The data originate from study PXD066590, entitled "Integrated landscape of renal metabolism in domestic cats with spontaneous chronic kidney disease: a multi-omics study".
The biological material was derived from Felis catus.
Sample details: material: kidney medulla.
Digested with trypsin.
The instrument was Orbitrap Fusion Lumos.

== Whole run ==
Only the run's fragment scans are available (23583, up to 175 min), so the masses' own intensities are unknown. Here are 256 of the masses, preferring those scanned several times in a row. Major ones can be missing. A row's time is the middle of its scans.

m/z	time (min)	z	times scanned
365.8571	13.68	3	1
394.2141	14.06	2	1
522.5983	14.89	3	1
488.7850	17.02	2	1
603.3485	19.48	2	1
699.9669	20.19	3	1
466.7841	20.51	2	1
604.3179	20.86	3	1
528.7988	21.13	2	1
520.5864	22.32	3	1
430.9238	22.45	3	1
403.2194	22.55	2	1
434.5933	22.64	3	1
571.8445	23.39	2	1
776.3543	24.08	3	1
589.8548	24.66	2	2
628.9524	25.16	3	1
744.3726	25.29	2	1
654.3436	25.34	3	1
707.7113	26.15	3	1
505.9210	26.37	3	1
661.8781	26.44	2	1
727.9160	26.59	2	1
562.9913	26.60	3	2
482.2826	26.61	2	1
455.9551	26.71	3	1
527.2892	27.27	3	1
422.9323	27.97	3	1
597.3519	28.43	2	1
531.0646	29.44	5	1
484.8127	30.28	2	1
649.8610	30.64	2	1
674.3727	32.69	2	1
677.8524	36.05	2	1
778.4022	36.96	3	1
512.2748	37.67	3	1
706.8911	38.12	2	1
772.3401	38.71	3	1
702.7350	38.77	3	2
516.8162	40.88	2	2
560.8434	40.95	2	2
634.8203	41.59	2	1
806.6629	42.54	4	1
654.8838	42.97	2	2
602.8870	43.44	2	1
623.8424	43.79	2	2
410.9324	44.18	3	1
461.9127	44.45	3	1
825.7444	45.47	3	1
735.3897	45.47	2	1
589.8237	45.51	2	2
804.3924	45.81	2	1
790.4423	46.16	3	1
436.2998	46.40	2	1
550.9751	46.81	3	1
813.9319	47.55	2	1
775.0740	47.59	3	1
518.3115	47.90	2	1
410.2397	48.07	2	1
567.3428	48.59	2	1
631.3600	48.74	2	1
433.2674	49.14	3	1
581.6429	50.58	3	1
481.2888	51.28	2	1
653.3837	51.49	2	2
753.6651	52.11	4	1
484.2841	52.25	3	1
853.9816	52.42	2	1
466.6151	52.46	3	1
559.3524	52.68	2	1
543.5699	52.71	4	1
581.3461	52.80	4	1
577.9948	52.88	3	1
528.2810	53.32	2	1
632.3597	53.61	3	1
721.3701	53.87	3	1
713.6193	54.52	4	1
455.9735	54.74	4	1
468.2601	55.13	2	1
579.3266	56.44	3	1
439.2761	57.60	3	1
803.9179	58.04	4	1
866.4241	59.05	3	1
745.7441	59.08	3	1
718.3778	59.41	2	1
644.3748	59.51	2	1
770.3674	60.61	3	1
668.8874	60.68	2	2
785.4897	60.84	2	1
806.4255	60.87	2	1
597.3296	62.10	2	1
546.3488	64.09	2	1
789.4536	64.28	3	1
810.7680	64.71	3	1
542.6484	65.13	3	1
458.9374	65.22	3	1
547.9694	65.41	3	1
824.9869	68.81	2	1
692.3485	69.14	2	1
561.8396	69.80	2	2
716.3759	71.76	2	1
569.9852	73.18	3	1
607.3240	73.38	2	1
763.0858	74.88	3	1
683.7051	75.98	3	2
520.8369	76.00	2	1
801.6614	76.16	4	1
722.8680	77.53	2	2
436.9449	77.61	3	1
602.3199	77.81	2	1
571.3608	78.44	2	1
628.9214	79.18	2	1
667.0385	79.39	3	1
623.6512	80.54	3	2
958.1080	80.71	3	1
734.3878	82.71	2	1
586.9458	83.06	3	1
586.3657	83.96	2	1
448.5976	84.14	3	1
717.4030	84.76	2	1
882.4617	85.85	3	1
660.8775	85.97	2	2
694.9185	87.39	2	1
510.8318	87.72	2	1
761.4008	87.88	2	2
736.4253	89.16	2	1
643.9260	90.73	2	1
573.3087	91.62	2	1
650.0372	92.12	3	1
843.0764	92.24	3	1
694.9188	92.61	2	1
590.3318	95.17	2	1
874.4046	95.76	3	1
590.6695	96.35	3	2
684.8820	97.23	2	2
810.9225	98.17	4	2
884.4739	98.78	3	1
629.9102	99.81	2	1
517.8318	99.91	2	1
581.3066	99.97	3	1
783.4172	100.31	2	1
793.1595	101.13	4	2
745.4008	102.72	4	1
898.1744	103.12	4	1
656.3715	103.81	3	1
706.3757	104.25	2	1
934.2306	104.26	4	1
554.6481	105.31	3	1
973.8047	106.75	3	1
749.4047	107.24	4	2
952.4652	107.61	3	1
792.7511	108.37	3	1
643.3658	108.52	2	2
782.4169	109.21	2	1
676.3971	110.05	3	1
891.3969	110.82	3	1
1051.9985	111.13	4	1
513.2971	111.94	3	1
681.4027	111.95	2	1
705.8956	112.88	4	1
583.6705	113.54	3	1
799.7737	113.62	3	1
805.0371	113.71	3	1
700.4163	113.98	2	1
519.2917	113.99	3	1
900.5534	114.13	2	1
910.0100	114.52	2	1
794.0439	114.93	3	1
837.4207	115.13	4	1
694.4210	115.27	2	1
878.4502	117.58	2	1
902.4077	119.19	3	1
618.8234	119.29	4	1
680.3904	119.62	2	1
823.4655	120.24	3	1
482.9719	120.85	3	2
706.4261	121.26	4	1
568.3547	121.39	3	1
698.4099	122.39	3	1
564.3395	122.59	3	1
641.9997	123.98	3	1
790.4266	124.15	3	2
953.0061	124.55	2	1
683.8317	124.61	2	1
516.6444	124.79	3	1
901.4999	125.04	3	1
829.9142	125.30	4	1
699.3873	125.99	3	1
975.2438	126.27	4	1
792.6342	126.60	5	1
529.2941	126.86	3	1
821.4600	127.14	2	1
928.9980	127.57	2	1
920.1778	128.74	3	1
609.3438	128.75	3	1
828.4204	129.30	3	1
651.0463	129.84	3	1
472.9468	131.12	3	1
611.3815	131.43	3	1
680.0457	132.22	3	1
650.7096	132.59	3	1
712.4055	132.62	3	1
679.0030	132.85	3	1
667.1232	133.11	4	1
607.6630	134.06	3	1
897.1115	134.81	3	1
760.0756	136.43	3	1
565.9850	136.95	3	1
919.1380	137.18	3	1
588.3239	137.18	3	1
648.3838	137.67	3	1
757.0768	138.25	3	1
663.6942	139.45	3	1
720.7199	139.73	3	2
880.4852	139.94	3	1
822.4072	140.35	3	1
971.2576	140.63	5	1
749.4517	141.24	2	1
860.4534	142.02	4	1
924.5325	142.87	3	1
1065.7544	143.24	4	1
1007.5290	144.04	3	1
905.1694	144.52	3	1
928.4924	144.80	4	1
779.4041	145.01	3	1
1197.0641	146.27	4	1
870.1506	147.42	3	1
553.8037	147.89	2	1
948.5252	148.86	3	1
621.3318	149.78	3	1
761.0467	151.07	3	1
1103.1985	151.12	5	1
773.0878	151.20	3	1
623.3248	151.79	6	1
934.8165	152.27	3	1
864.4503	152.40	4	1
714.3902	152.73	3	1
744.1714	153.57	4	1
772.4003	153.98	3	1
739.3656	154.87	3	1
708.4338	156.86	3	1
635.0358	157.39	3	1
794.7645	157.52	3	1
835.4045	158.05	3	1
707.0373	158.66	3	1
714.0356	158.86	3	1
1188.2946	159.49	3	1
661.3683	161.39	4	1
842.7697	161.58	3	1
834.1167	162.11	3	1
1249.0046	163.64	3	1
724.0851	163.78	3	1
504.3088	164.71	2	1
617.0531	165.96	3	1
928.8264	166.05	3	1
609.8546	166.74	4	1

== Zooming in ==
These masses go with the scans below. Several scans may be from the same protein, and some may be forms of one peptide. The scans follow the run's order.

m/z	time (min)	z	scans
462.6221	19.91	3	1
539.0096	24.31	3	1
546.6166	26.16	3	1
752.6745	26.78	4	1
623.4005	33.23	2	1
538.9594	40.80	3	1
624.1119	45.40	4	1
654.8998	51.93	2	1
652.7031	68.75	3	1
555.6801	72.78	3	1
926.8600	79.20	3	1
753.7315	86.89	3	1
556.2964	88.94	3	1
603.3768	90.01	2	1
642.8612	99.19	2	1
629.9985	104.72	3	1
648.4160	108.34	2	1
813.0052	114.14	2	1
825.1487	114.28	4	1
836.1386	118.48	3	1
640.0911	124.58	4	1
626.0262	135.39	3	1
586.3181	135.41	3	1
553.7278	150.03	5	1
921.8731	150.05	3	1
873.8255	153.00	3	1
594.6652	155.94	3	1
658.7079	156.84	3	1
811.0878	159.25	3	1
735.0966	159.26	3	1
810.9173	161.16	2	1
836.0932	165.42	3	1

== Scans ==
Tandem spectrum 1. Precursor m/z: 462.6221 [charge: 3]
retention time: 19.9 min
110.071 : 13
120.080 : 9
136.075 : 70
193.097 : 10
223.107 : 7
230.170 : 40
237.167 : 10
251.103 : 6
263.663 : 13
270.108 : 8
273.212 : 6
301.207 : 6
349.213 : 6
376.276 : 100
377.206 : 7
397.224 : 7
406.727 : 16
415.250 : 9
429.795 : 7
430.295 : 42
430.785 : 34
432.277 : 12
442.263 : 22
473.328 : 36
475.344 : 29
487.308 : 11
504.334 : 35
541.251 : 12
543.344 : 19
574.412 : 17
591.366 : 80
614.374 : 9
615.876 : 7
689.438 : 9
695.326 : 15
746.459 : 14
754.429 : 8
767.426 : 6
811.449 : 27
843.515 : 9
Peaks accounted for:
tag ion: 230.17
b3-NH3 2+: 263.66
internal PGD: 270.11
b5 2+: 349.21
y1: 376.28
b6 2+: 406.73
y2: 475.34
b3: 543.34
y3: 574.41
y4: 689.44
y5: 746.46
y6: 843.52
Candidates, best first:
#1 ANK(+229.16)PGDVVK(+229.16) (99%)

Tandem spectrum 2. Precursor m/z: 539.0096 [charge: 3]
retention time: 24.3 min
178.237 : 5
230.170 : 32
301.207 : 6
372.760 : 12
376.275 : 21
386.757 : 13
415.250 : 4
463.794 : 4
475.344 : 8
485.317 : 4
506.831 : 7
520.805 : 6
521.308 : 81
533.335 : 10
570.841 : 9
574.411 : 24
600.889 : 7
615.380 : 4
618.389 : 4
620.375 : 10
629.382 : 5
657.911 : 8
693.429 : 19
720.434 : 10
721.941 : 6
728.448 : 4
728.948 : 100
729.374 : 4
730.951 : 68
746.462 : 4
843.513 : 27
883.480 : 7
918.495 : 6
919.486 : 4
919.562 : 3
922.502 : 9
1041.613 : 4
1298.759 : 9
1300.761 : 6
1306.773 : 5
Relative to scan 1, the neutral mass is about 229.16 Da heavier. Shared peaks include that scan's y1, y2, y3, y5 and y6. Shifted by that mass, divided by the ion's charge: that scan's b5 2+ to 463.79, b6 2+ to 521.31.
Peaks accounted for:
tag ion: 230.17
b1: 301.21
y1: 376.28
b3 2+: 386.76
b2: 415.25
b5 2+: 463.79
y2: 475.34
b6 2+: 521.31
p-NH3 3+: 533.34
b7 2+: 570.84
y3: 574.41
y7 2+: 600.89
b8 2+: 620.38
y8 2+: 657.91
y5-H2O: 728.45
y5: 746.46
y6: 843.51
b6: 1041.61
Candidates, best first:
#1 (+229.16)-ANK(+229.16)PGDVVK(+229.16) (99%)

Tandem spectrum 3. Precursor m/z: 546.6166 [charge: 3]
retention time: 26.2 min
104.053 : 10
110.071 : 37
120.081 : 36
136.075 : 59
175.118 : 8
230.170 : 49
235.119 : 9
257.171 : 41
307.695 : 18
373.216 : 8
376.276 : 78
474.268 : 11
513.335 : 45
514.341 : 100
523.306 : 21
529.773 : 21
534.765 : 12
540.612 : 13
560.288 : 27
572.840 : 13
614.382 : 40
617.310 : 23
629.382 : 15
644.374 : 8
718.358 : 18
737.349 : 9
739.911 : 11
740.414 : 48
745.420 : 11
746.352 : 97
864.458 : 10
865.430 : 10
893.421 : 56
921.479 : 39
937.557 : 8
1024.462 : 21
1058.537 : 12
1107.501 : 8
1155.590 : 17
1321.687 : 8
Peaks accounted for:
imm(M): 104.05
imm(H): 110.07
imm(F): 120.08
tag ion: 230.17
y2 2+: 257.17
y3 2+: 307.70
y4 2+: 373.22
y1: 376.28
y2: 513.34
p-H2O 3+: 540.61
b3: 560.29
y3: 614.38
b4: 617.31
a5: 718.36
y4: 745.42
b5: 746.35
a6: 865.43
b6: 893.42
b7: 1024.46
b8-H2O: 1107.50
Candidates, best first:
#1 (+229.16)-SQN(+0.98)GEFMTHK(+229.16) (95%)

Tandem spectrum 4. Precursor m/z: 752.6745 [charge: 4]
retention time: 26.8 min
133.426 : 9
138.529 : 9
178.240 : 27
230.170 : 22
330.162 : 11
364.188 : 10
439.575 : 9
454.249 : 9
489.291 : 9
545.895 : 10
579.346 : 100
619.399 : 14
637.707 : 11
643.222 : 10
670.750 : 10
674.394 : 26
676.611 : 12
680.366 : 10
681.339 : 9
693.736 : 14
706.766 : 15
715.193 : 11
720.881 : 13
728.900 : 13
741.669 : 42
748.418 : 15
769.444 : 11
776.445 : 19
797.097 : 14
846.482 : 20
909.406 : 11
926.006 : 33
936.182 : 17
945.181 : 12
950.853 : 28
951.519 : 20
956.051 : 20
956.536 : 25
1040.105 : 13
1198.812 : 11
Peaks accounted for:
tag ion: 230.17
y9 2+: 579.35
y4: 619.40
y14 3+: 637.71
y20 4+: 674.39
y11 2+: 680.37
y16 3+: 693.74
y12 2+: 728.90
p-NH3 4+: 748.42
b11 2+: 776.45
b19 3+: 797.10
b14 2+: 926.01
y14 2+: 956.05
y16 2+: 1040.11
Candidates, best first:
#1 TPDGNK(+229.16)SPAPK(+229.16)PSDLRPGDVSGK(+229.16) (90%)

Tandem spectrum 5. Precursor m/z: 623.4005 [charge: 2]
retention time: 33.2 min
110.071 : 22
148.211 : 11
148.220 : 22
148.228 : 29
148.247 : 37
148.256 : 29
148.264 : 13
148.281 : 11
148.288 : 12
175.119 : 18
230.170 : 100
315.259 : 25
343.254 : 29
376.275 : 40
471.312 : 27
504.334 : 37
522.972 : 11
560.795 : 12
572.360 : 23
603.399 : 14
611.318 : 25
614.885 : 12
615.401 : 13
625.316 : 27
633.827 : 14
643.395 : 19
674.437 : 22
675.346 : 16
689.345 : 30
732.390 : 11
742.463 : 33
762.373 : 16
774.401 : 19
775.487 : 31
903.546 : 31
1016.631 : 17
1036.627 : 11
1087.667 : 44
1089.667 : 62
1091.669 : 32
Peaks accounted for:
tag ion: 230.17
a1: 315.26
b1: 343.25
y1: 376.28
b2: 471.31
y2: 504.33
b3: 572.36
y3: 603.40
p-NH3 2+: 614.89
a4: 615.40
b4: 643.40
y4: 674.44
b5: 742.46
y5: 775.49
y6: 903.55
Candidates, best first:
#1 (+229.16)-LQTAVQK(+229.16) (99%)

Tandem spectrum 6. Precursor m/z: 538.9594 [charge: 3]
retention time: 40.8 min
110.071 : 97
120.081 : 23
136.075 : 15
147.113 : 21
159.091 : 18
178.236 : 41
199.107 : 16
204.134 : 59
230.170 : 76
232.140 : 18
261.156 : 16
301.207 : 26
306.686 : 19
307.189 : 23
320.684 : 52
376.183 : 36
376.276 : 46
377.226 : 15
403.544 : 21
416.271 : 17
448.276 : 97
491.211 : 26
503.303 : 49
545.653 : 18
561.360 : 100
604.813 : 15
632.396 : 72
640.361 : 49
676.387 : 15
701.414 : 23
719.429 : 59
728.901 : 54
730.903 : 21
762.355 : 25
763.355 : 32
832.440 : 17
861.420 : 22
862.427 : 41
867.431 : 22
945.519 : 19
Peaks accounted for:
imm(H): 110.07
imm(W): 159.09
tag ion: 230.17
y2: 232.14
b4 2+: 320.68
b5 2+: 377.23
b2: 416.27
b3: 503.30
b4: 640.36
y6: 762.36
y6 M+1: 763.36
y7: 861.42
y7 M+1: 862.43
Candidates, best first:
#1 (+229.16)-SVSHLVTWQDGR via the M+1 peak (99%)

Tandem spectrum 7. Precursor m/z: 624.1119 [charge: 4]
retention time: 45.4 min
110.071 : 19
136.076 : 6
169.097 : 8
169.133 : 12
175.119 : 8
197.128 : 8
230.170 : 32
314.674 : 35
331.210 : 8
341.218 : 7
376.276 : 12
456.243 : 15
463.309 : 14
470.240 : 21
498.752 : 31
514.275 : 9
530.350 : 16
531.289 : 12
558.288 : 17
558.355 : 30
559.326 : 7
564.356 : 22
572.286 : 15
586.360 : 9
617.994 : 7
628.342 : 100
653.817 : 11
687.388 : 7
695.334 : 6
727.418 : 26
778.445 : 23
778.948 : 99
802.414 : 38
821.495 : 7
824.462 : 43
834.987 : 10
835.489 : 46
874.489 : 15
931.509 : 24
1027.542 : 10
Peaks accounted for:
internal PA: 169.10
internal PV-CO: 169.13
y1: 175.12
internal PV: 197.13
tag ion: 230.17
y6 2+: 314.67
y3: 331.21
b3: 530.35
y5: 531.29
b6 2+: 558.36
internal K(+229.16)PM: 586.36
y6: 628.34
b11 2+: 778.95
y8: 824.46
b12 2+: 835.49
Candidates, best first:
#1 TAK(+229.16)PMK(+229.16)PAASDLPVPAEGVR (90%)

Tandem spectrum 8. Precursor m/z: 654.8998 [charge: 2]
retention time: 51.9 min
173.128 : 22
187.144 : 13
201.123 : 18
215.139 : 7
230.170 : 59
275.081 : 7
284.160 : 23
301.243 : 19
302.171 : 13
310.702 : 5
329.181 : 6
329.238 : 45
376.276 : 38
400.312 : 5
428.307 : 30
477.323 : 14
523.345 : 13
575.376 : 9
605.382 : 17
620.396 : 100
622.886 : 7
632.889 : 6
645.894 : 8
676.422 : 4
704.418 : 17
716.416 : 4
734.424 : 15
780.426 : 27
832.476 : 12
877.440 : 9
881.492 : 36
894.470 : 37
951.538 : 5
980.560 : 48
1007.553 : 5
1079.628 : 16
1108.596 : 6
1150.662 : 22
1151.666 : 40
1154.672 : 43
Peaks accounted for:
tag ion: 230.17
a1: 301.24
b1: 329.24
y1: 376.28
a2: 400.31
b2: 428.31
y2: 477.32
b3: 575.38
y3: 605.38
p-H2O 2+: 645.89
a4: 676.42
b4: 704.42
y4-H2O: 716.42
y4: 734.42
b5: 832.48
y5: 881.49
y6: 980.56
Candidates, best first:
#1 (+229.16)-VVFEQTK(+229.16) (99%)

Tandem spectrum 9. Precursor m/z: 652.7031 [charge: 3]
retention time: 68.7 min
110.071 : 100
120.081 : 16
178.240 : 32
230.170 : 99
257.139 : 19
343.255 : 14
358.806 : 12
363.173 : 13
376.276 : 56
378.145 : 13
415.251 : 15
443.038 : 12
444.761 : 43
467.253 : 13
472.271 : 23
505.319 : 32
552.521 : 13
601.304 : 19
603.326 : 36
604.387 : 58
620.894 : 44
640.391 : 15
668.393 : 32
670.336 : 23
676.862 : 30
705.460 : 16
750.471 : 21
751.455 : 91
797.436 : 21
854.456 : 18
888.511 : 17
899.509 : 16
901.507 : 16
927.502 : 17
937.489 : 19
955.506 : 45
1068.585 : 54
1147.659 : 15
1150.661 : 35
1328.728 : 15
Peaks accounted for:
imm(H): 110.07
imm(F): 120.08
tag ion: 230.17
y1: 376.28
b2: 415.25
y5 2+: 444.76
b3: 472.27
y2: 505.32
b10 2+: 603.33
y3: 604.39
b5: 668.39
b11 2+: 676.86
y4: 751.46
b6: 797.44
b7: 854.46
y5: 888.51
b8-H2O: 937.49
b8: 955.51
b9: 1068.59
Candidates, best first:
#1 (+229.16)-GQGPVEGTIHFVQ(+0.98)K(+229.16) (99%)

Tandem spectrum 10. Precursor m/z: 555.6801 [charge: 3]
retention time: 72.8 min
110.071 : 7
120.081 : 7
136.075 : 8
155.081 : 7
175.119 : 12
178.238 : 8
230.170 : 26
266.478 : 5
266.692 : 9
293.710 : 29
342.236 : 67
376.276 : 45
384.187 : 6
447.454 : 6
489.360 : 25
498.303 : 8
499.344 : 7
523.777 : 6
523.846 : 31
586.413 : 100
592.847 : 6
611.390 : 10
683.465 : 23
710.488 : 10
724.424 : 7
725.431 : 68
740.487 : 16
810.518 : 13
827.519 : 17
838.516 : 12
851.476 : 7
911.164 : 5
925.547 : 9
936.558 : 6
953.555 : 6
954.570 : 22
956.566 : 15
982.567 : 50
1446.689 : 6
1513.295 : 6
Peaks accounted for:
internal GP: 155.08
tag ion: 230.17
y3 2+: 293.71
y4 2+: 342.24
y1: 376.28
y2: 489.36
b4: 498.30
y3: 586.41
b5: 611.39
y4: 683.47
b6: 725.43
y5: 740.49
a7: 810.52
y6: 827.52
b7: 838.52
b8: 925.55
a9: 954.57
b9: 982.57
Candidates, best first:
#1 LREVLNISGPPLK(+229.16) (99%)

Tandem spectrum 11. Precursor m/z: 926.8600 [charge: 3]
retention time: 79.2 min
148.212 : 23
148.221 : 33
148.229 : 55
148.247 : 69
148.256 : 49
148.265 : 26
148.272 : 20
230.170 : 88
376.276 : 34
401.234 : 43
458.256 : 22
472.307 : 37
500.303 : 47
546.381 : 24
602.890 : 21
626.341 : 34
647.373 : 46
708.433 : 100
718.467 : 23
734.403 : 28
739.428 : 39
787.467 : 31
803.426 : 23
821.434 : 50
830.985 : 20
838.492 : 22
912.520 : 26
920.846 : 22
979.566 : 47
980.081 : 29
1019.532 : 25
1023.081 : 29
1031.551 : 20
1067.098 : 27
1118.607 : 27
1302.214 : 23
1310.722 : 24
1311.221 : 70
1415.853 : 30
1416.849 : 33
Peaks accounted for:
tag ion: 230.17
y1: 376.28
b2: 401.23
a3: 472.31
b3: 500.30
y3: 546.38
y7 2+: 602.89
b4: 647.37
y9 2+: 708.43
y5: 718.47
b5: 734.40
y11 2+: 787.47
b6-H2O: 803.43
b6: 821.43
y12 2+: 830.99
p-H2O 3+: 920.85
y15 2+: 979.57
b8: 1019.53
y16 2+: 1023.08
b9: 1118.61
y9: 1415.85
y9 M+1: 1416.85
Candidates, best first:
#1 (+229.16)-GNVFSSPTVSGTPNK(+229.16)ETAGLK(+229.16) (99%)

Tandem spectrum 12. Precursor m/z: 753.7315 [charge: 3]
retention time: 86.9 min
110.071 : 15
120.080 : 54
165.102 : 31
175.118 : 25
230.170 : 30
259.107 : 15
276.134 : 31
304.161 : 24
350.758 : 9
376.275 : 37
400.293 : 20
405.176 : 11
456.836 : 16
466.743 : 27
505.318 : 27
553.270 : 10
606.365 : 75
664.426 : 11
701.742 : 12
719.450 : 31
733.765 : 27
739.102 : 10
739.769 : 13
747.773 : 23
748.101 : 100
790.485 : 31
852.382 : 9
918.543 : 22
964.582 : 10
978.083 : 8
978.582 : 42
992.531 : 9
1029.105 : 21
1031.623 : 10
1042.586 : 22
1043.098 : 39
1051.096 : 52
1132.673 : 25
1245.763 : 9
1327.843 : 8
Peaks accounted for:
imm(H): 110.07
imm(F): 120.08
tag ion: 230.17
b2-NH3: 259.11
b2: 276.13
y1: 376.28
b3: 405.18
y2: 505.32
y3: 606.37
y4: 719.45
y5: 790.49
y6: 918.54
y16 2+: 992.53
y7: 1031.62
y8: 1132.67
y9: 1245.76
Candidates, best first:
#1 FQEAANSEHLTLQALTEK(+229.16) (99%)

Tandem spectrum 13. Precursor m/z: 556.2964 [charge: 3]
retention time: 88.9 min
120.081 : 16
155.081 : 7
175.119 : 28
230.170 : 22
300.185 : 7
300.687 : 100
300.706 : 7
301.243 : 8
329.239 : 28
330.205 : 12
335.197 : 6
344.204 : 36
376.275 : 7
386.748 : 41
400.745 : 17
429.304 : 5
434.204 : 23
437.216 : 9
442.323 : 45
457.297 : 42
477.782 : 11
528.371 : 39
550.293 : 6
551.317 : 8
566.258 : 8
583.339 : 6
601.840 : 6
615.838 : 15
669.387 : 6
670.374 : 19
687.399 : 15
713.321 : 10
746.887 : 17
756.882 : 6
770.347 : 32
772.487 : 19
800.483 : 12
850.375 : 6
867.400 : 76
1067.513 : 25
Peaks accounted for:
imm(F): 120.08
internal PG: 155.08
y1: 175.12
tag ion: 230.17
b3 2+: 300.69
b4-H2O 2+: 335.20
b4 2+: 344.20
b5 2+: 400.75
y7 2+: 434.20
y3: 437.22
b7 2+: 477.78
p-H2O 3+: 550.29
b8 2+: 551.32
y4: 566.26
b3-NH3: 583.34
b9 2+: 615.84
b4-H2O: 669.39
b4-NH3: 670.37
b4: 687.40
y5: 713.32
b11 2+: 746.89
y6: 770.35
a5: 772.49
b5: 800.48
y7-NH3: 850.38
y7: 867.40
y9: 1067.51
Candidates, best first:
#1 (+229.16)-RVDSIPGFEFDR (99%)

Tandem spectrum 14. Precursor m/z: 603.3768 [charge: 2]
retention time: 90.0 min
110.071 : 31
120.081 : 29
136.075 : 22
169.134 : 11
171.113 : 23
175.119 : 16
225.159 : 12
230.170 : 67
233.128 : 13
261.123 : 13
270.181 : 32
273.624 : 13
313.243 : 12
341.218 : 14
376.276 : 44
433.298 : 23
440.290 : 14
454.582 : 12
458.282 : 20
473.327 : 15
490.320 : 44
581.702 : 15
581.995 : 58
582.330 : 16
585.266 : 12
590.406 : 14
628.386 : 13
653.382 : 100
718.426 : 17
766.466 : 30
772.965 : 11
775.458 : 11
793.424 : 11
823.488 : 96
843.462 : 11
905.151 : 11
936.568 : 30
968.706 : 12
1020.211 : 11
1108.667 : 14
Peaks accounted for:
imm(Y): 136.08
b2: 171.11
tag ion: 230.17
b3: 270.18
y1: 376.28
b5: 440.29
y2: 490.32
y3: 653.38
y4: 766.47
y5: 823.49
y6: 936.57
Candidates, best first:
#1 GLVLGIYNK(+229.16) (99%)

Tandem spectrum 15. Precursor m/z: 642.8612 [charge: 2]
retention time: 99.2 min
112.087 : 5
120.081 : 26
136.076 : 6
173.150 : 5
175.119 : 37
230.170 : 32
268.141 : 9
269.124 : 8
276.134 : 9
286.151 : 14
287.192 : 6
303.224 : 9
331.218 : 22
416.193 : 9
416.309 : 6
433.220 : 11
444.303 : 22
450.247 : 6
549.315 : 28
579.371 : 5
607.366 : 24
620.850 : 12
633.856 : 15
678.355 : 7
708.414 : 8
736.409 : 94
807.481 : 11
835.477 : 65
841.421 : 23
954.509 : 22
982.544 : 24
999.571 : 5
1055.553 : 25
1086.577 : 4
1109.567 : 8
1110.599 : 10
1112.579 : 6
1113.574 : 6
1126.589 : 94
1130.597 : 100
Peaks accounted for:
imm(R-NH3): 112.09
imm(F): 120.08
imm(Y): 136.08
y1: 175.12
tag ion: 230.17
internal FQ: 276.13
y2-NH3: 286.15
a1: 303.22
b1: 331.22
a2: 416.31
y3-NH3: 433.22
b2: 444.30
y3: 450.25
y4: 549.32
a3: 579.37
b3: 607.37
p-H2O 2+: 633.86
y5: 678.36
a4: 708.41
b4: 736.41
a5: 807.48
b5: 835.48
y6: 841.42
y7: 954.51
b6: 982.54
b7: 1110.60
Candidates, best first:
#1 (+229.16)-TLYEVFQR (99%)

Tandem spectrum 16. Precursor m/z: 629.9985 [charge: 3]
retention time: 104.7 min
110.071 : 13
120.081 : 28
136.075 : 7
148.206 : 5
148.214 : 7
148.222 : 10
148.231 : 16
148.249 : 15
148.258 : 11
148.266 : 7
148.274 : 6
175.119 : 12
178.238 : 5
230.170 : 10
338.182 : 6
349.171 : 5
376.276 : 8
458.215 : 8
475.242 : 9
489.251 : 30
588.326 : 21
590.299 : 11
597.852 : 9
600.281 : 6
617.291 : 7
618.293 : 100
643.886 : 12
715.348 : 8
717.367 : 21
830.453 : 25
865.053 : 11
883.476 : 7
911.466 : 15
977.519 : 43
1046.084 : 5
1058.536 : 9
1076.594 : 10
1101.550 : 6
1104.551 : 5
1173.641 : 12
Peaks accounted for:
imm(H): 110.07
imm(F): 120.08
imm(Y): 136.08
y1: 175.12
tag ion: 230.17
y2: 338.18
y3-NH3: 458.22
y3: 475.24
b3: 489.25
y4: 588.33
a4: 590.30
b4-H2O: 600.28
b4: 618.29
b5: 715.35
y5: 717.37
y6: 830.45
a7: 883.48
b7: 911.47
y7: 977.52
b8: 1058.54
y8: 1076.59
y9: 1173.64
Candidates, best first:
#1 (+229.16)-GSDEPPVFLEIHYR (99%)

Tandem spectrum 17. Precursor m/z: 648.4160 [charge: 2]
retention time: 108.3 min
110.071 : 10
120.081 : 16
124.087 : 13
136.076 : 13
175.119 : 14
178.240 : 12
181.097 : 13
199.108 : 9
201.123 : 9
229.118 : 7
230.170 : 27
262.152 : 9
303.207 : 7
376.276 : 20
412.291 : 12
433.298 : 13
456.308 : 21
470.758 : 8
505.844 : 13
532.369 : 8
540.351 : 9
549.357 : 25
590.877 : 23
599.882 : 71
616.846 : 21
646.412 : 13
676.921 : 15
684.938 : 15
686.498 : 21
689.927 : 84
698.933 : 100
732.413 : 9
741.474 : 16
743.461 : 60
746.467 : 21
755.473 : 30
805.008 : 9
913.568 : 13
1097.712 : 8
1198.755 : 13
Peaks accounted for:
tag ion: 230.17
y1: 376.28
y2: 433.30
y3: 532.37
y4: 646.41
y5: 743.46
y7: 913.57
Candidates, best first:
#1 IGIVGLPNVGK(+229.16) (99%)

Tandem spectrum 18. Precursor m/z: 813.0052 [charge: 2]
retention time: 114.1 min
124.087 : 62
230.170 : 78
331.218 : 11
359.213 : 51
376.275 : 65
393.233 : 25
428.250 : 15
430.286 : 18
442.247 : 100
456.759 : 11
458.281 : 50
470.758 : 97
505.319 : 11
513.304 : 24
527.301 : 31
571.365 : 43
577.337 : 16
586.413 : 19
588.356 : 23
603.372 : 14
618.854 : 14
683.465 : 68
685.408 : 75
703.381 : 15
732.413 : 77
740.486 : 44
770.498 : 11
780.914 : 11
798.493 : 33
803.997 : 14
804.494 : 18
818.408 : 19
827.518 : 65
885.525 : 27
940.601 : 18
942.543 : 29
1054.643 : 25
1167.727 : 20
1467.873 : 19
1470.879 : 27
Relative to scan 10, this peptide measures about 40.02 Da lighter. Shared peaks include that scan's y1, y3, y4, y5 and y6. Moved by the same mass: scan 10's b4 to 458.28 (b2 here), b5 to 571.37 (b3 here), b6 to 685.41 (b4 here), b7 to 798.49 (b5 here), b8 to 885.53 (b6 here).
Peaks accounted for:
tag ion: 230.17
a1: 331.22
b1: 359.21
y1: 376.28
internal LNIS: 428.25
a2: 430.29
b2: 458.28
b3: 571.37
y3: 586.41
y4: 683.47
b4: 685.41
y5: 740.49
a5: 770.50
b5: 798.49
p-H2O 2+: 804.00
p-NH3 2+: 804.49
y6: 827.52
b6: 885.53
y7: 940.60
b7: 942.54
y8: 1054.64
y9: 1167.73
Candidates, best first:
#1 (+229.16)-EVLNISGPPLK(+229.16) (99%)

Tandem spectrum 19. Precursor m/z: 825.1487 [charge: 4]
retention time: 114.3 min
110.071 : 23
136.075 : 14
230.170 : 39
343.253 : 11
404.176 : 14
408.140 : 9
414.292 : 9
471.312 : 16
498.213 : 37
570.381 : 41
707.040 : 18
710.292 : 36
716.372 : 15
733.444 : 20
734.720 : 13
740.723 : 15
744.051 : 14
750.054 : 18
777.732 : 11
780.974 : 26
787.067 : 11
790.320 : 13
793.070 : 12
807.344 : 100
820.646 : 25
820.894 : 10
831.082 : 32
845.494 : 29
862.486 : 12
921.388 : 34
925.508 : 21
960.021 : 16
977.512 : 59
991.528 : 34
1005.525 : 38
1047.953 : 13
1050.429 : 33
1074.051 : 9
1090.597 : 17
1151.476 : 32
Peaks accounted for:
imm(H): 110.07
imm(Y): 136.08
tag ion: 230.17
b1: 343.25
y6 2+: 404.18
internal YED: 408.14
b2: 414.29
b3: 471.31
y3: 498.21
b4: 570.38
y5: 710.29
b14 3+: 716.37
b5: 733.44
b15 3+: 750.05
b10 2+: 780.97
y6-NH3: 790.32
b16 3+: 793.07
y6: 807.34
p-H2O 4+: 820.65
p-NH3 4+: 820.89
b17 3+: 831.08
b11 2+: 845.49
b6: 862.49
y7: 921.39
b12 2+: 925.51
b7: 977.51
b13 2+: 1005.53
y14 2+: 1047.95
y8: 1050.43
b14 2+: 1074.05
b8: 1090.60
y9: 1151.48
Candidates, best first:
#1 (+229.16)-IAGVYEDLLK(+229.16)EC(+57.02)C(+57.02)HTENPPDC(+57.02)YR (99%)

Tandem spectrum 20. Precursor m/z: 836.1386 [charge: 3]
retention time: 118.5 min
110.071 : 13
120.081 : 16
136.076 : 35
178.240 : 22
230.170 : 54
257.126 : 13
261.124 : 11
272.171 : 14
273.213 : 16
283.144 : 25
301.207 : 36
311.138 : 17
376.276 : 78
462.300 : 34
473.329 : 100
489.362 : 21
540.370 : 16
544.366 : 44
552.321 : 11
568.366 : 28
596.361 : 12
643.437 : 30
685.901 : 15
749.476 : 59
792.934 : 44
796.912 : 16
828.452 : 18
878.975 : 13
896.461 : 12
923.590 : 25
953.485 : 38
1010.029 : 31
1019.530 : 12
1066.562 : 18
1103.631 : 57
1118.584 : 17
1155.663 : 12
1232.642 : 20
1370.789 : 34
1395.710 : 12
Peaks accounted for:
imm(H): 110.07
imm(Y): 136.08
tag ion: 230.17
y1: 376.28
y2: 473.33
y3: 544.37
y4: 643.44
b10: 1019.53
b12: 1232.64
b13: 1395.71
Candidates, best first:
#1 ATAPQLHSNVVNYVQQIVAPK(+229.16) (90%)

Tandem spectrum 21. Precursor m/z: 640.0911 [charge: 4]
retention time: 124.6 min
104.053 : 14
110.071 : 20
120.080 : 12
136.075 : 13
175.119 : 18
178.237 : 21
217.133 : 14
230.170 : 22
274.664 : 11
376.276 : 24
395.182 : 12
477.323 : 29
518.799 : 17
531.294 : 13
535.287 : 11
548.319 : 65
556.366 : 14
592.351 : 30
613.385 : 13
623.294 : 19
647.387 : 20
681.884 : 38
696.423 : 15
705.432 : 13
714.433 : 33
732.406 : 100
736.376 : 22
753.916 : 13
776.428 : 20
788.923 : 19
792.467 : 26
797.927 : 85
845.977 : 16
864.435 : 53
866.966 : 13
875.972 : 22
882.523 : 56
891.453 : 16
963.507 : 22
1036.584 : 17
Peaks accounted for:
imm(M): 104.05
imm(H): 110.07
imm(Y): 136.08
y1: 175.12
tag ion: 230.17
y4 2+: 274.66
b3: 395.18
y4-NH3: 531.29
y4: 548.32
b5: 623.29
y5: 647.39
y9 2+: 681.88
y10 2+: 732.41
b6: 736.38
y6: 776.43
y11-H2O 2+: 788.92
y11 2+: 797.93
b8: 864.44
y13-H2O 2+: 866.97
y13 2+: 875.97
y7: 891.45
b9: 963.51
Candidates, best first:
#1 WAHLDIAGVMTNK(+229.16)DEVPYLR (99%)

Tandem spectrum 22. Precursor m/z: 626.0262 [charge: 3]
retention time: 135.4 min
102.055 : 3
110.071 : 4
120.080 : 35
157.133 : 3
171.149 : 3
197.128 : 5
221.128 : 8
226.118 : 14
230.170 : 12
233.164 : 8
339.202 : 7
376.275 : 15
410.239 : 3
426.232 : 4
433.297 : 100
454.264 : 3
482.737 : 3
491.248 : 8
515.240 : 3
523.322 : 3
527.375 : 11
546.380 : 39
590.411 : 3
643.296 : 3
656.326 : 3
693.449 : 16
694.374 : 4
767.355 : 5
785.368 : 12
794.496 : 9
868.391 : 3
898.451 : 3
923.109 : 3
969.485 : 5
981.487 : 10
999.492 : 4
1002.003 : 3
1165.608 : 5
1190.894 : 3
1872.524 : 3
Peaks accounted for:
imm(E): 102.06
imm(F): 120.08
a2: 157.13
internal PQ: 226.12
tag ion: 230.17
internal PQL: 339.20
y1: 376.28
b4: 410.24
internal PQLS: 426.23
y2: 433.30
internal ELTF: 491.25
b5: 523.32
y3: 546.38
internal PQLSTE: 656.33
y4: 693.45
b7-NH3: 694.37
y5: 794.50
b9: 969.49
b11-H2O: 1165.61
Candidates, best first:
#1 IAPQLSTEELTFLGK(+229.16) (99%)

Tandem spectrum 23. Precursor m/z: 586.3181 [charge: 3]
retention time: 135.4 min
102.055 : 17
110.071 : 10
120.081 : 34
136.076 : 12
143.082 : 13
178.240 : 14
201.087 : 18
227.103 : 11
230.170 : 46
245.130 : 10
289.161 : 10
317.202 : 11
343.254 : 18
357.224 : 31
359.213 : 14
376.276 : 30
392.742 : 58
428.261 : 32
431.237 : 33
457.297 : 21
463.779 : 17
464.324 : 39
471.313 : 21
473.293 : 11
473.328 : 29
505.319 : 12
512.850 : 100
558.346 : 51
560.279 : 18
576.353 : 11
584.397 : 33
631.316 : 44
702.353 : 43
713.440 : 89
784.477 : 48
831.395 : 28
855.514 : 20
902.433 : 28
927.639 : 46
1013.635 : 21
Peaks accounted for:
imm(E): 102.06
tag ion: 230.17
y3: 289.16
y5: 431.24
b3: 471.31
y6: 560.28
b4: 584.40
y7: 631.32
y8: 702.35
b5: 713.44
b6: 784.48
y9: 831.40
b7: 855.51
y10: 902.43
Candidates, best first:
#1 (+229.16)-VAALEAAAEAAEAAGGR (99%)

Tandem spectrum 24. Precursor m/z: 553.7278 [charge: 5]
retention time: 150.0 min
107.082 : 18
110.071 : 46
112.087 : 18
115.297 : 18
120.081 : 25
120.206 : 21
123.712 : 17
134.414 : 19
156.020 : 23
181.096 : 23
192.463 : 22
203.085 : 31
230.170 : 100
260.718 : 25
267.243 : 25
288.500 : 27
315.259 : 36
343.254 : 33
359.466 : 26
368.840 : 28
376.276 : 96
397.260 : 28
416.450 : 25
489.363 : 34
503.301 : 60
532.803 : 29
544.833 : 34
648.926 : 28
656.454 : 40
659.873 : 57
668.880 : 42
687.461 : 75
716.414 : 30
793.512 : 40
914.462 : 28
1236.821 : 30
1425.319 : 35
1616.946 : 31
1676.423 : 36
Peaks accounted for:
imm(H): 110.07
imm(F): 120.08
tag ion: 230.17
y1: 376.28
b5 2+: 397.26
y2: 489.36
b7 2+: 503.30
b4: 656.45
b10-H2O 2+: 659.87
b10 2+: 668.88
y4: 687.46
b11-H2O 2+: 716.41
b5: 793.51
Candidates, best first:
#1 (+229.16)-SILLHPDPFSIENGLLTPTLK(+229.16) via the M+1 peak (90%)

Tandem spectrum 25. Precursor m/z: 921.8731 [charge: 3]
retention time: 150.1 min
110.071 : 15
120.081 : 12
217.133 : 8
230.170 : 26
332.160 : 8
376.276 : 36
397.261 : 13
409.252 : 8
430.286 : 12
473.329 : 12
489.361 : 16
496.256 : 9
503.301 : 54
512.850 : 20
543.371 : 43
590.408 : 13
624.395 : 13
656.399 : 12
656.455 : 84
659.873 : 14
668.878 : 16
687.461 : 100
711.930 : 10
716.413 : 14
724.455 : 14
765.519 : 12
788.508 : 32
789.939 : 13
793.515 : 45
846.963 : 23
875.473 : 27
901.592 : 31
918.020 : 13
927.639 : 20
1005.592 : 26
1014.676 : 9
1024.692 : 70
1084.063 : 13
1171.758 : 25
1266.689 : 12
Peaks accounted for:
imm(H): 110.07
imm(F): 120.08
tag ion: 230.17
internal PFS: 332.16
y1: 376.28
b5 2+: 397.26
b2: 430.29
y2: 489.36
b7 2+: 503.30
b3: 543.37
y3: 590.41
b4: 656.46
b10-H2O 2+: 659.87
b10 2+: 668.88
y4: 687.46
b11-H2O 2+: 716.41
a5: 765.52
y5: 788.51
b12 2+: 789.94
b5: 793.52
b13 2+: 846.96
b14 2+: 875.47
y6: 901.59
b7: 1005.59
y7: 1014.68
Candidates, best first:
#1 (+229.16)-SILLHPDPFSIENGLLTPTLK(+229.16) (99%)

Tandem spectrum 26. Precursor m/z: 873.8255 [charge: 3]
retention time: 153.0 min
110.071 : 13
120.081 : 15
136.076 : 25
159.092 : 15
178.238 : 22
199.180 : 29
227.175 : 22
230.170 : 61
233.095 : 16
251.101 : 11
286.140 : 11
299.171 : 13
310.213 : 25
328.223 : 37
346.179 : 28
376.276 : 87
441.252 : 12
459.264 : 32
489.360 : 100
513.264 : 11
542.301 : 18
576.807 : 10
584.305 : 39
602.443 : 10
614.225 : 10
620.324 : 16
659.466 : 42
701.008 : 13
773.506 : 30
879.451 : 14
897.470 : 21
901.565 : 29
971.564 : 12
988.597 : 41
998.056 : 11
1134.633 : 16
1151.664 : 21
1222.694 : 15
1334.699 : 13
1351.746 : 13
Peaks accounted for:
imm(Y): 136.08
a2: 199.18
b2: 227.18
tag ion: 230.17
internal TM: 233.10
internal YS: 251.10
internal PTS: 286.14
internal INA: 299.17
b3-H2O: 310.21
b3: 328.22
internal ITM: 346.18
y1: 376.28
b4-H2O: 441.25
b4: 459.26
y2: 489.36
internal PTSIN: 513.26
internal PTSINA: 584.31
y3: 602.44
y4: 659.47
y5: 773.51
y7: 901.57
y8-NH3: 971.56
y8: 988.60
y9-NH3: 1134.63
y9: 1151.66
y10: 1222.69
y11: 1351.75
Candidates, best first:
#1 IITMLPTSINAIEAYSGANGILK(+229.16) (99%)

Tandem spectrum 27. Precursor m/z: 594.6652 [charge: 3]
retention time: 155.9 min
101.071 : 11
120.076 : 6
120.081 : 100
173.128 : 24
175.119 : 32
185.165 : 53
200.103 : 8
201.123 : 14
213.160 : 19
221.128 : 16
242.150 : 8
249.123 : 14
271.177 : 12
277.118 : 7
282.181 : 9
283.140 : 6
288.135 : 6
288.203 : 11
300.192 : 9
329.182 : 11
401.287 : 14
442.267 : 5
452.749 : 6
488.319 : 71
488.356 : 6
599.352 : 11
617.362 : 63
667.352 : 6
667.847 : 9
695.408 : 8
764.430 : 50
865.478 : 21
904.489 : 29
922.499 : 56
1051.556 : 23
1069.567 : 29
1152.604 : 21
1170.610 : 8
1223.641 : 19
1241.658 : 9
Peaks accounted for:
imm(Q): 101.07
imm(F): 120.08
internal LS-CO: 173.13
y1: 175.12
a2: 185.17
internal QA: 200.10
internal LS: 201.12
b2: 213.16
internal TF-CO: 221.13
internal LQ: 242.15
internal TF: 249.12
y2-NH3: 271.18
internal FE: 277.12
b3-H2O: 282.18
y2: 288.20
b3: 300.19
internal SLQ: 329.18
y3: 401.29
internal LSLQ: 442.27
y8-H2O 2+: 452.75
y4: 488.32
y5-H2O: 599.35
y5: 617.36
b7-H2O: 695.41
y6: 764.43
y7: 865.48
y8-H2O: 904.49
y8: 922.50
y9-H2O: 1051.56
y9: 1069.57
y10-H2O: 1152.60
y10: 1170.61
y11-H2O: 1223.64
y11: 1241.66
Candidates, best first:
#1 VLSLQATFGTFESILR (99%)

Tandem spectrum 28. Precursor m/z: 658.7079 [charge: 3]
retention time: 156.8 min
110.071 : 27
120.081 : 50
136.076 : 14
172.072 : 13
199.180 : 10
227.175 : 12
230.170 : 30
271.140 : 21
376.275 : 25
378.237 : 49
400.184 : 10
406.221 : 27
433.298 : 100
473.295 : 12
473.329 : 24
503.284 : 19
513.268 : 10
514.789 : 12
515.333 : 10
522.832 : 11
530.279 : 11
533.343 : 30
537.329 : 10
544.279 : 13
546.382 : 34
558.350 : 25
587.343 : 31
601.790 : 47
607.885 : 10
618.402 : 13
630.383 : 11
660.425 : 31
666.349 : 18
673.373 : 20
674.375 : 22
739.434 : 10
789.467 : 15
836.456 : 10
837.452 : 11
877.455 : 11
Peaks accounted for:
imm(F): 120.08
b2: 172.07
tag ion: 230.17
b3: 271.14
y1: 376.28
b4: 400.18
y2: 433.30
b5: 513.27
y3: 546.38
y4: 660.43
b7: 739.43
y5: 789.47
Candidates, best first:
#1 NGVEILLLFDAENLGK(+229.16) (99%)

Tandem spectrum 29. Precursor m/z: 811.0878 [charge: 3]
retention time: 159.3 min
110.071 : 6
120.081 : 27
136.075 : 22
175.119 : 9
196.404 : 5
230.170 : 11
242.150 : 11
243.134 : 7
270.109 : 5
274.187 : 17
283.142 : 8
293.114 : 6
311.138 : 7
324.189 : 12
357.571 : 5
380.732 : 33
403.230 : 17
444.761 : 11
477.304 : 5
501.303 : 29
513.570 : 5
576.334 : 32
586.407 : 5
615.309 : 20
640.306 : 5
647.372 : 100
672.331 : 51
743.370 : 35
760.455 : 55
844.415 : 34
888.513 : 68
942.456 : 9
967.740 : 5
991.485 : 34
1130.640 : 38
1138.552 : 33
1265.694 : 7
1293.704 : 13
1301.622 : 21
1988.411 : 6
Peaks accounted for:
imm(F): 120.08
imm(Y): 136.08
y1: 175.12
tag ion: 230.17
internal LQ: 242.15
internal LE: 243.13
internal GPD: 270.11
y2: 274.19
internal YF-CO: 283.14
internal EY: 293.11
internal YF: 311.14
y3: 403.23
a3: 477.30
b4: 576.33
y5: 615.31
b5: 647.37
y6: 672.33
y7: 743.37
b6: 760.46
y8: 844.42
b7: 888.51
y9: 991.49
b9: 1130.64
y10: 1138.55
b10: 1293.70
y11: 1301.62
Candidates, best first:
#1 (+229.16)-AGFAALQLEYFFTAGPDEVR (99%)

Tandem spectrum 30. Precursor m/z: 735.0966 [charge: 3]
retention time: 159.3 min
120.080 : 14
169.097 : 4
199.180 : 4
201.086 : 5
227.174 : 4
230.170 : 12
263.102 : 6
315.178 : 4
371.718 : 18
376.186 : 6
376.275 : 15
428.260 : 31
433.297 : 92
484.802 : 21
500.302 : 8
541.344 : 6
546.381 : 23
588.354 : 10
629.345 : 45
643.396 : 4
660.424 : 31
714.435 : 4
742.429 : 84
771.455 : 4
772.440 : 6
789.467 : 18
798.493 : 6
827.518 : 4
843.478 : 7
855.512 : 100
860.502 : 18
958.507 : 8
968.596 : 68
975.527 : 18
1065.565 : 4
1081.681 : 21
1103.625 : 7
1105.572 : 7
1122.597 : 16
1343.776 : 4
Against scan 28, this peptide measures about 229.17 Da heavier. Shared peaks include that scan's y1, y2, y3, y4 and y5. Moved by the same mass: that scan's b3 to 500.30, b4 to 629.35, b5 to 742.43, b7 to 968.60.
Peaks accounted for:
imm(F): 120.08
internal IL-CO: 199.18
internal AE: 201.09
internal IL: 227.17
tag ion: 230.17
internal FD: 263.10
internal LFD: 376.19
y1: 376.28
y2: 433.30
b3: 500.30
y3: 546.38
b4: 629.35
y4-NH3: 643.40
y4: 660.42
a5: 714.44
b5: 742.43
y5-H2O: 771.46
y5-NH3: 772.44
y5: 789.47
a6: 827.52
y6-NH3: 843.48
b6: 855.51
y6: 860.50
y7-NH3: 958.51
b7: 968.60
y7: 975.53
b8: 1081.68
y8-NH3: 1105.57
y8: 1122.60
b10: 1343.78
Candidates, best first:
#1 (+229.16)-NGVEILLLFDAENLGK(+229.16) (99%)

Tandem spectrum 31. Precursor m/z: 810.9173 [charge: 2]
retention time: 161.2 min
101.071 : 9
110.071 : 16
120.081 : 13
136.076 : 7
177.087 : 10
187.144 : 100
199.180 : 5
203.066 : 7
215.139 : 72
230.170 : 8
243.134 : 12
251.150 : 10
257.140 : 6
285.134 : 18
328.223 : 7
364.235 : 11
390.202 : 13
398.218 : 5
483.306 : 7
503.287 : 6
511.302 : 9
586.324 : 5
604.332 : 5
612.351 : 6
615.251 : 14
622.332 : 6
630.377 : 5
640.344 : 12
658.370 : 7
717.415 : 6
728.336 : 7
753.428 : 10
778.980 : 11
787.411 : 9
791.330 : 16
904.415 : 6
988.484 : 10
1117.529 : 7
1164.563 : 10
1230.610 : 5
Peaks accounted for:
imm(Q): 101.07
imm(H): 110.07
imm(F): 120.08
y2: 177.09
a2: 187.14
internal DS: 203.07
b2: 215.14
internal IE: 243.13
internal LH: 251.15
internal HF-CO: 257.14
internal HF: 285.13
b3: 328.22
internal LLH: 364.24
internal IEF: 390.20
internal LHF: 398.22
internal LIEF: 503.29
internal FLLH: 511.30
b5-H2O: 586.32
b5: 604.33
b6: 717.42
y7: 791.33
y8: 904.42
y10: 1164.56
Candidates, best first:
#1 TLIEFLLHFSQDSA (99%)

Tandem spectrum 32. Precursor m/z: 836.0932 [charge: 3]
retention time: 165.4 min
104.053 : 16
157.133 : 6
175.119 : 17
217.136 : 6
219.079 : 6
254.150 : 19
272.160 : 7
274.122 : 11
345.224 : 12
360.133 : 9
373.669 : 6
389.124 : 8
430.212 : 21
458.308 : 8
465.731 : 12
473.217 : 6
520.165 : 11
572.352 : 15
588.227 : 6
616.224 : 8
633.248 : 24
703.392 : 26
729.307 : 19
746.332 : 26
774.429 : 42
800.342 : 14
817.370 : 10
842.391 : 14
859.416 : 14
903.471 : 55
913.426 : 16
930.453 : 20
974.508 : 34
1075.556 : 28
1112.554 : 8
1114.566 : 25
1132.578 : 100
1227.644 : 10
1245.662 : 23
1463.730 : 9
Peaks accounted for:
imm(M): 104.05
y1: 175.12
internal SM: 219.08
internal AIS-H2O: 254.15
internal AIS: 272.16
b2: 274.12
y3: 345.22
internal NNM: 360.13
internal C(+57.02)NN: 389.12
internal AMNL: 430.21
y4: 458.31
internal NNML: 473.22
internal C(+57.02)NNM: 520.17
y5: 572.35
b5-NH3: 616.22
b5: 633.25
y6: 703.39
b6-NH3: 729.31
b6: 746.33
y7: 774.43
b7-NH3: 842.39
b7: 859.42
y8: 903.47
b8-NH3: 913.43
b8: 930.45
y9: 974.51
y10: 1075.56
b10-H2O: 1112.55
y11-H2O: 1114.57
y11: 1132.58
y12-H2O: 1227.64
y12: 1245.66
y14: 1463.73
Candidates, best first:
#1 IC(+57.02)NNMLLAISMIGTAEAMNLGIR (99%)

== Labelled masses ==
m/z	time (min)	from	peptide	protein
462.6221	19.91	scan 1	ANK(+229.16)PGDVVK(+229.16)	LAP3
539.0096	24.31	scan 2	(+229.16)-ANK(+229.16)PGDVVK(+229.16)	LAP3
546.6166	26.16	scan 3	(+229.16)-SQN(+0.98)GEFMTHK(+229.16)	CALD1
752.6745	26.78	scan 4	TPDGNK(+229.16)SPAPK(+229.16)PSDLRPGDVSGK(+229.16)	CALD1
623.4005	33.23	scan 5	(+229.16)-LQTAVQK(+229.16)	CALD1
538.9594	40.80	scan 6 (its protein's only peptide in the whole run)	(+229.16)-SVSHLVTWQDGR via the M+1 peak	Carbohydrate kinase FGGY N-terminal domain-containing protein (A0ABI7ZVS4) (rests on one peptide)
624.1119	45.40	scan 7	TAK(+229.16)PMK(+229.16)PAASDLPVPAEGVR	CALD1
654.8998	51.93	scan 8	(+229.16)-VVFEQTK(+229.16)	USP5
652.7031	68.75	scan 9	(+229.16)-GQGPVEGTIHFVQ(+0.98)K(+229.16)	Superoxide dismutase [Cu-Zn] (A0ABI7XFM9)
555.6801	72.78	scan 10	LREVLNISGPPLK(+229.16)	LAP3
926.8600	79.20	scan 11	(+229.16)-GNVFSSPTVSGTPNK(+229.16)ETAGLK(+229.16)	CALD1
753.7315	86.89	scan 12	FQEAANSEHLTLQALTEK(+229.16)	CKAP4
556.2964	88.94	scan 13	(+229.16)-RVDSIPGFEFDR	RNPEP
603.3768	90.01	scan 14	GLVLGIYNK(+229.16)	LAP3
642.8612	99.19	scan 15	(+229.16)-TLYEVFQR	ACSL5
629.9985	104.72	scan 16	(+229.16)-GSDEPPVFLEIHYR	LAP3
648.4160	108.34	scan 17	IGIVGLPNVGK(+229.16)	OLA1
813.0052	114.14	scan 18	(+229.16)-EVLNISGPPLK(+229.16)	LAP3
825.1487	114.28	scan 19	(+229.16)-IAGVYEDLLK(+229.16)EC(+57.02)C(+57.02)HTENPPDC(+57.02)YR	AFM
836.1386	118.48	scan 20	ATAPQLHSNVVNYVQQIVAPK(+229.16)	RNPEP
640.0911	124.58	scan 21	WAHLDIAGVMTNK(+229.16)DEVPYLR	LAP3
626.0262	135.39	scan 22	IAPQLSTEELTFLGK(+229.16)	AFM
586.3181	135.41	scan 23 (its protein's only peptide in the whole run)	(+229.16)-VAALEAAAEAAEAAGGR	MMRN2 (rests on one peptide)
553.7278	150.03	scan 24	(+229.16)-SILLHPDPFSIENGLLTPTLK(+229.16) via the M+1 peak	ACSL5
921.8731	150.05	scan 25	(+229.16)-SILLHPDPFSIENGLLTPTLK(+229.16)	ACSL5
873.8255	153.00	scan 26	IITMLPTSINAIEAYSGANGILK(+229.16)	HIBADH
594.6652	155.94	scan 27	VLSLQATFGTFESILR	CKAP4
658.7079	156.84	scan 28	NGVEILLLFDAENLGK(+229.16)	ACSL5
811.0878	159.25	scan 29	(+229.16)-AGFAALQLEYFFTAGPDEVR	OLA1
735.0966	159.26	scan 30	(+229.16)-NGVEILLLFDAENLGK(+229.16)	ACSL5
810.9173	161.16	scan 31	TLIEFLLHFSQDSA	LAP3
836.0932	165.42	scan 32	IC(+57.02)NNMLLAISMIGTAEAMNLGIR	HIBADH

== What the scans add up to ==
- Scans 1, 2, 10, 14, 16, 18, 21 and 31: 7 peptides of Cytosol aminopeptidase (LAP3, A0ABI7ZFA4). These scans cover residues 35-43, 67-79, 254-267, 343-351, 477-496 and 506-519 of its 519 residues.
- Scans 3, 4, 5, 7 and 11: 5 peptides of Caldesmon 1 (CALD1, A0ABI7WYJ1). These scans cover residues 451-457, 489-498, 688-707, 716-736 and 750-772 of its 790 residues.
- Scans 12 and 27: 2 peptides of Cytoskeleton associated protein 4 (CKAP4, A0ABI7ZVG0). These scans cover residues 147-162 and 323-340 of its 586 residues.
- Scans 13 and 20: 2 peptides of Peptidase M1 leukotriene A4 hydrolase/aminopeptidase C-terminal domain-containing protein (RNPEP, A0ABI7YND1). These scans cover residues 470-481 and 628-648 of its 650 residues.
- Scans 15, 24, 25, 28 and 30: 3 peptides of Long-chain-fatty-acid--CoA ligase (ACSL5, A0ABI7W132). These scans cover residues 129-136, 279-294 and 693-713 of its 736 residues.
- Scans 17 and 29: 2 peptides of Obg-like ATPase 1 (OLA1, A0ABI7ZCH6). These scans cover residues 25-35 and 298-317 of its 396 residues.
- Scans 19 and 22: 2 peptides of Albumin domain-containing protein (AFM, A0ABI7XHI1). These scans cover residues 373-395 and 438-452 of its 601 residues.
- Scans 26 and 32: 2 peptides of 3-hydroxyisobutyrate dehydrogenase (HIBADH, A0ABI7XB76). These scans cover residues 99-121 and 210-232 of its 336 residues.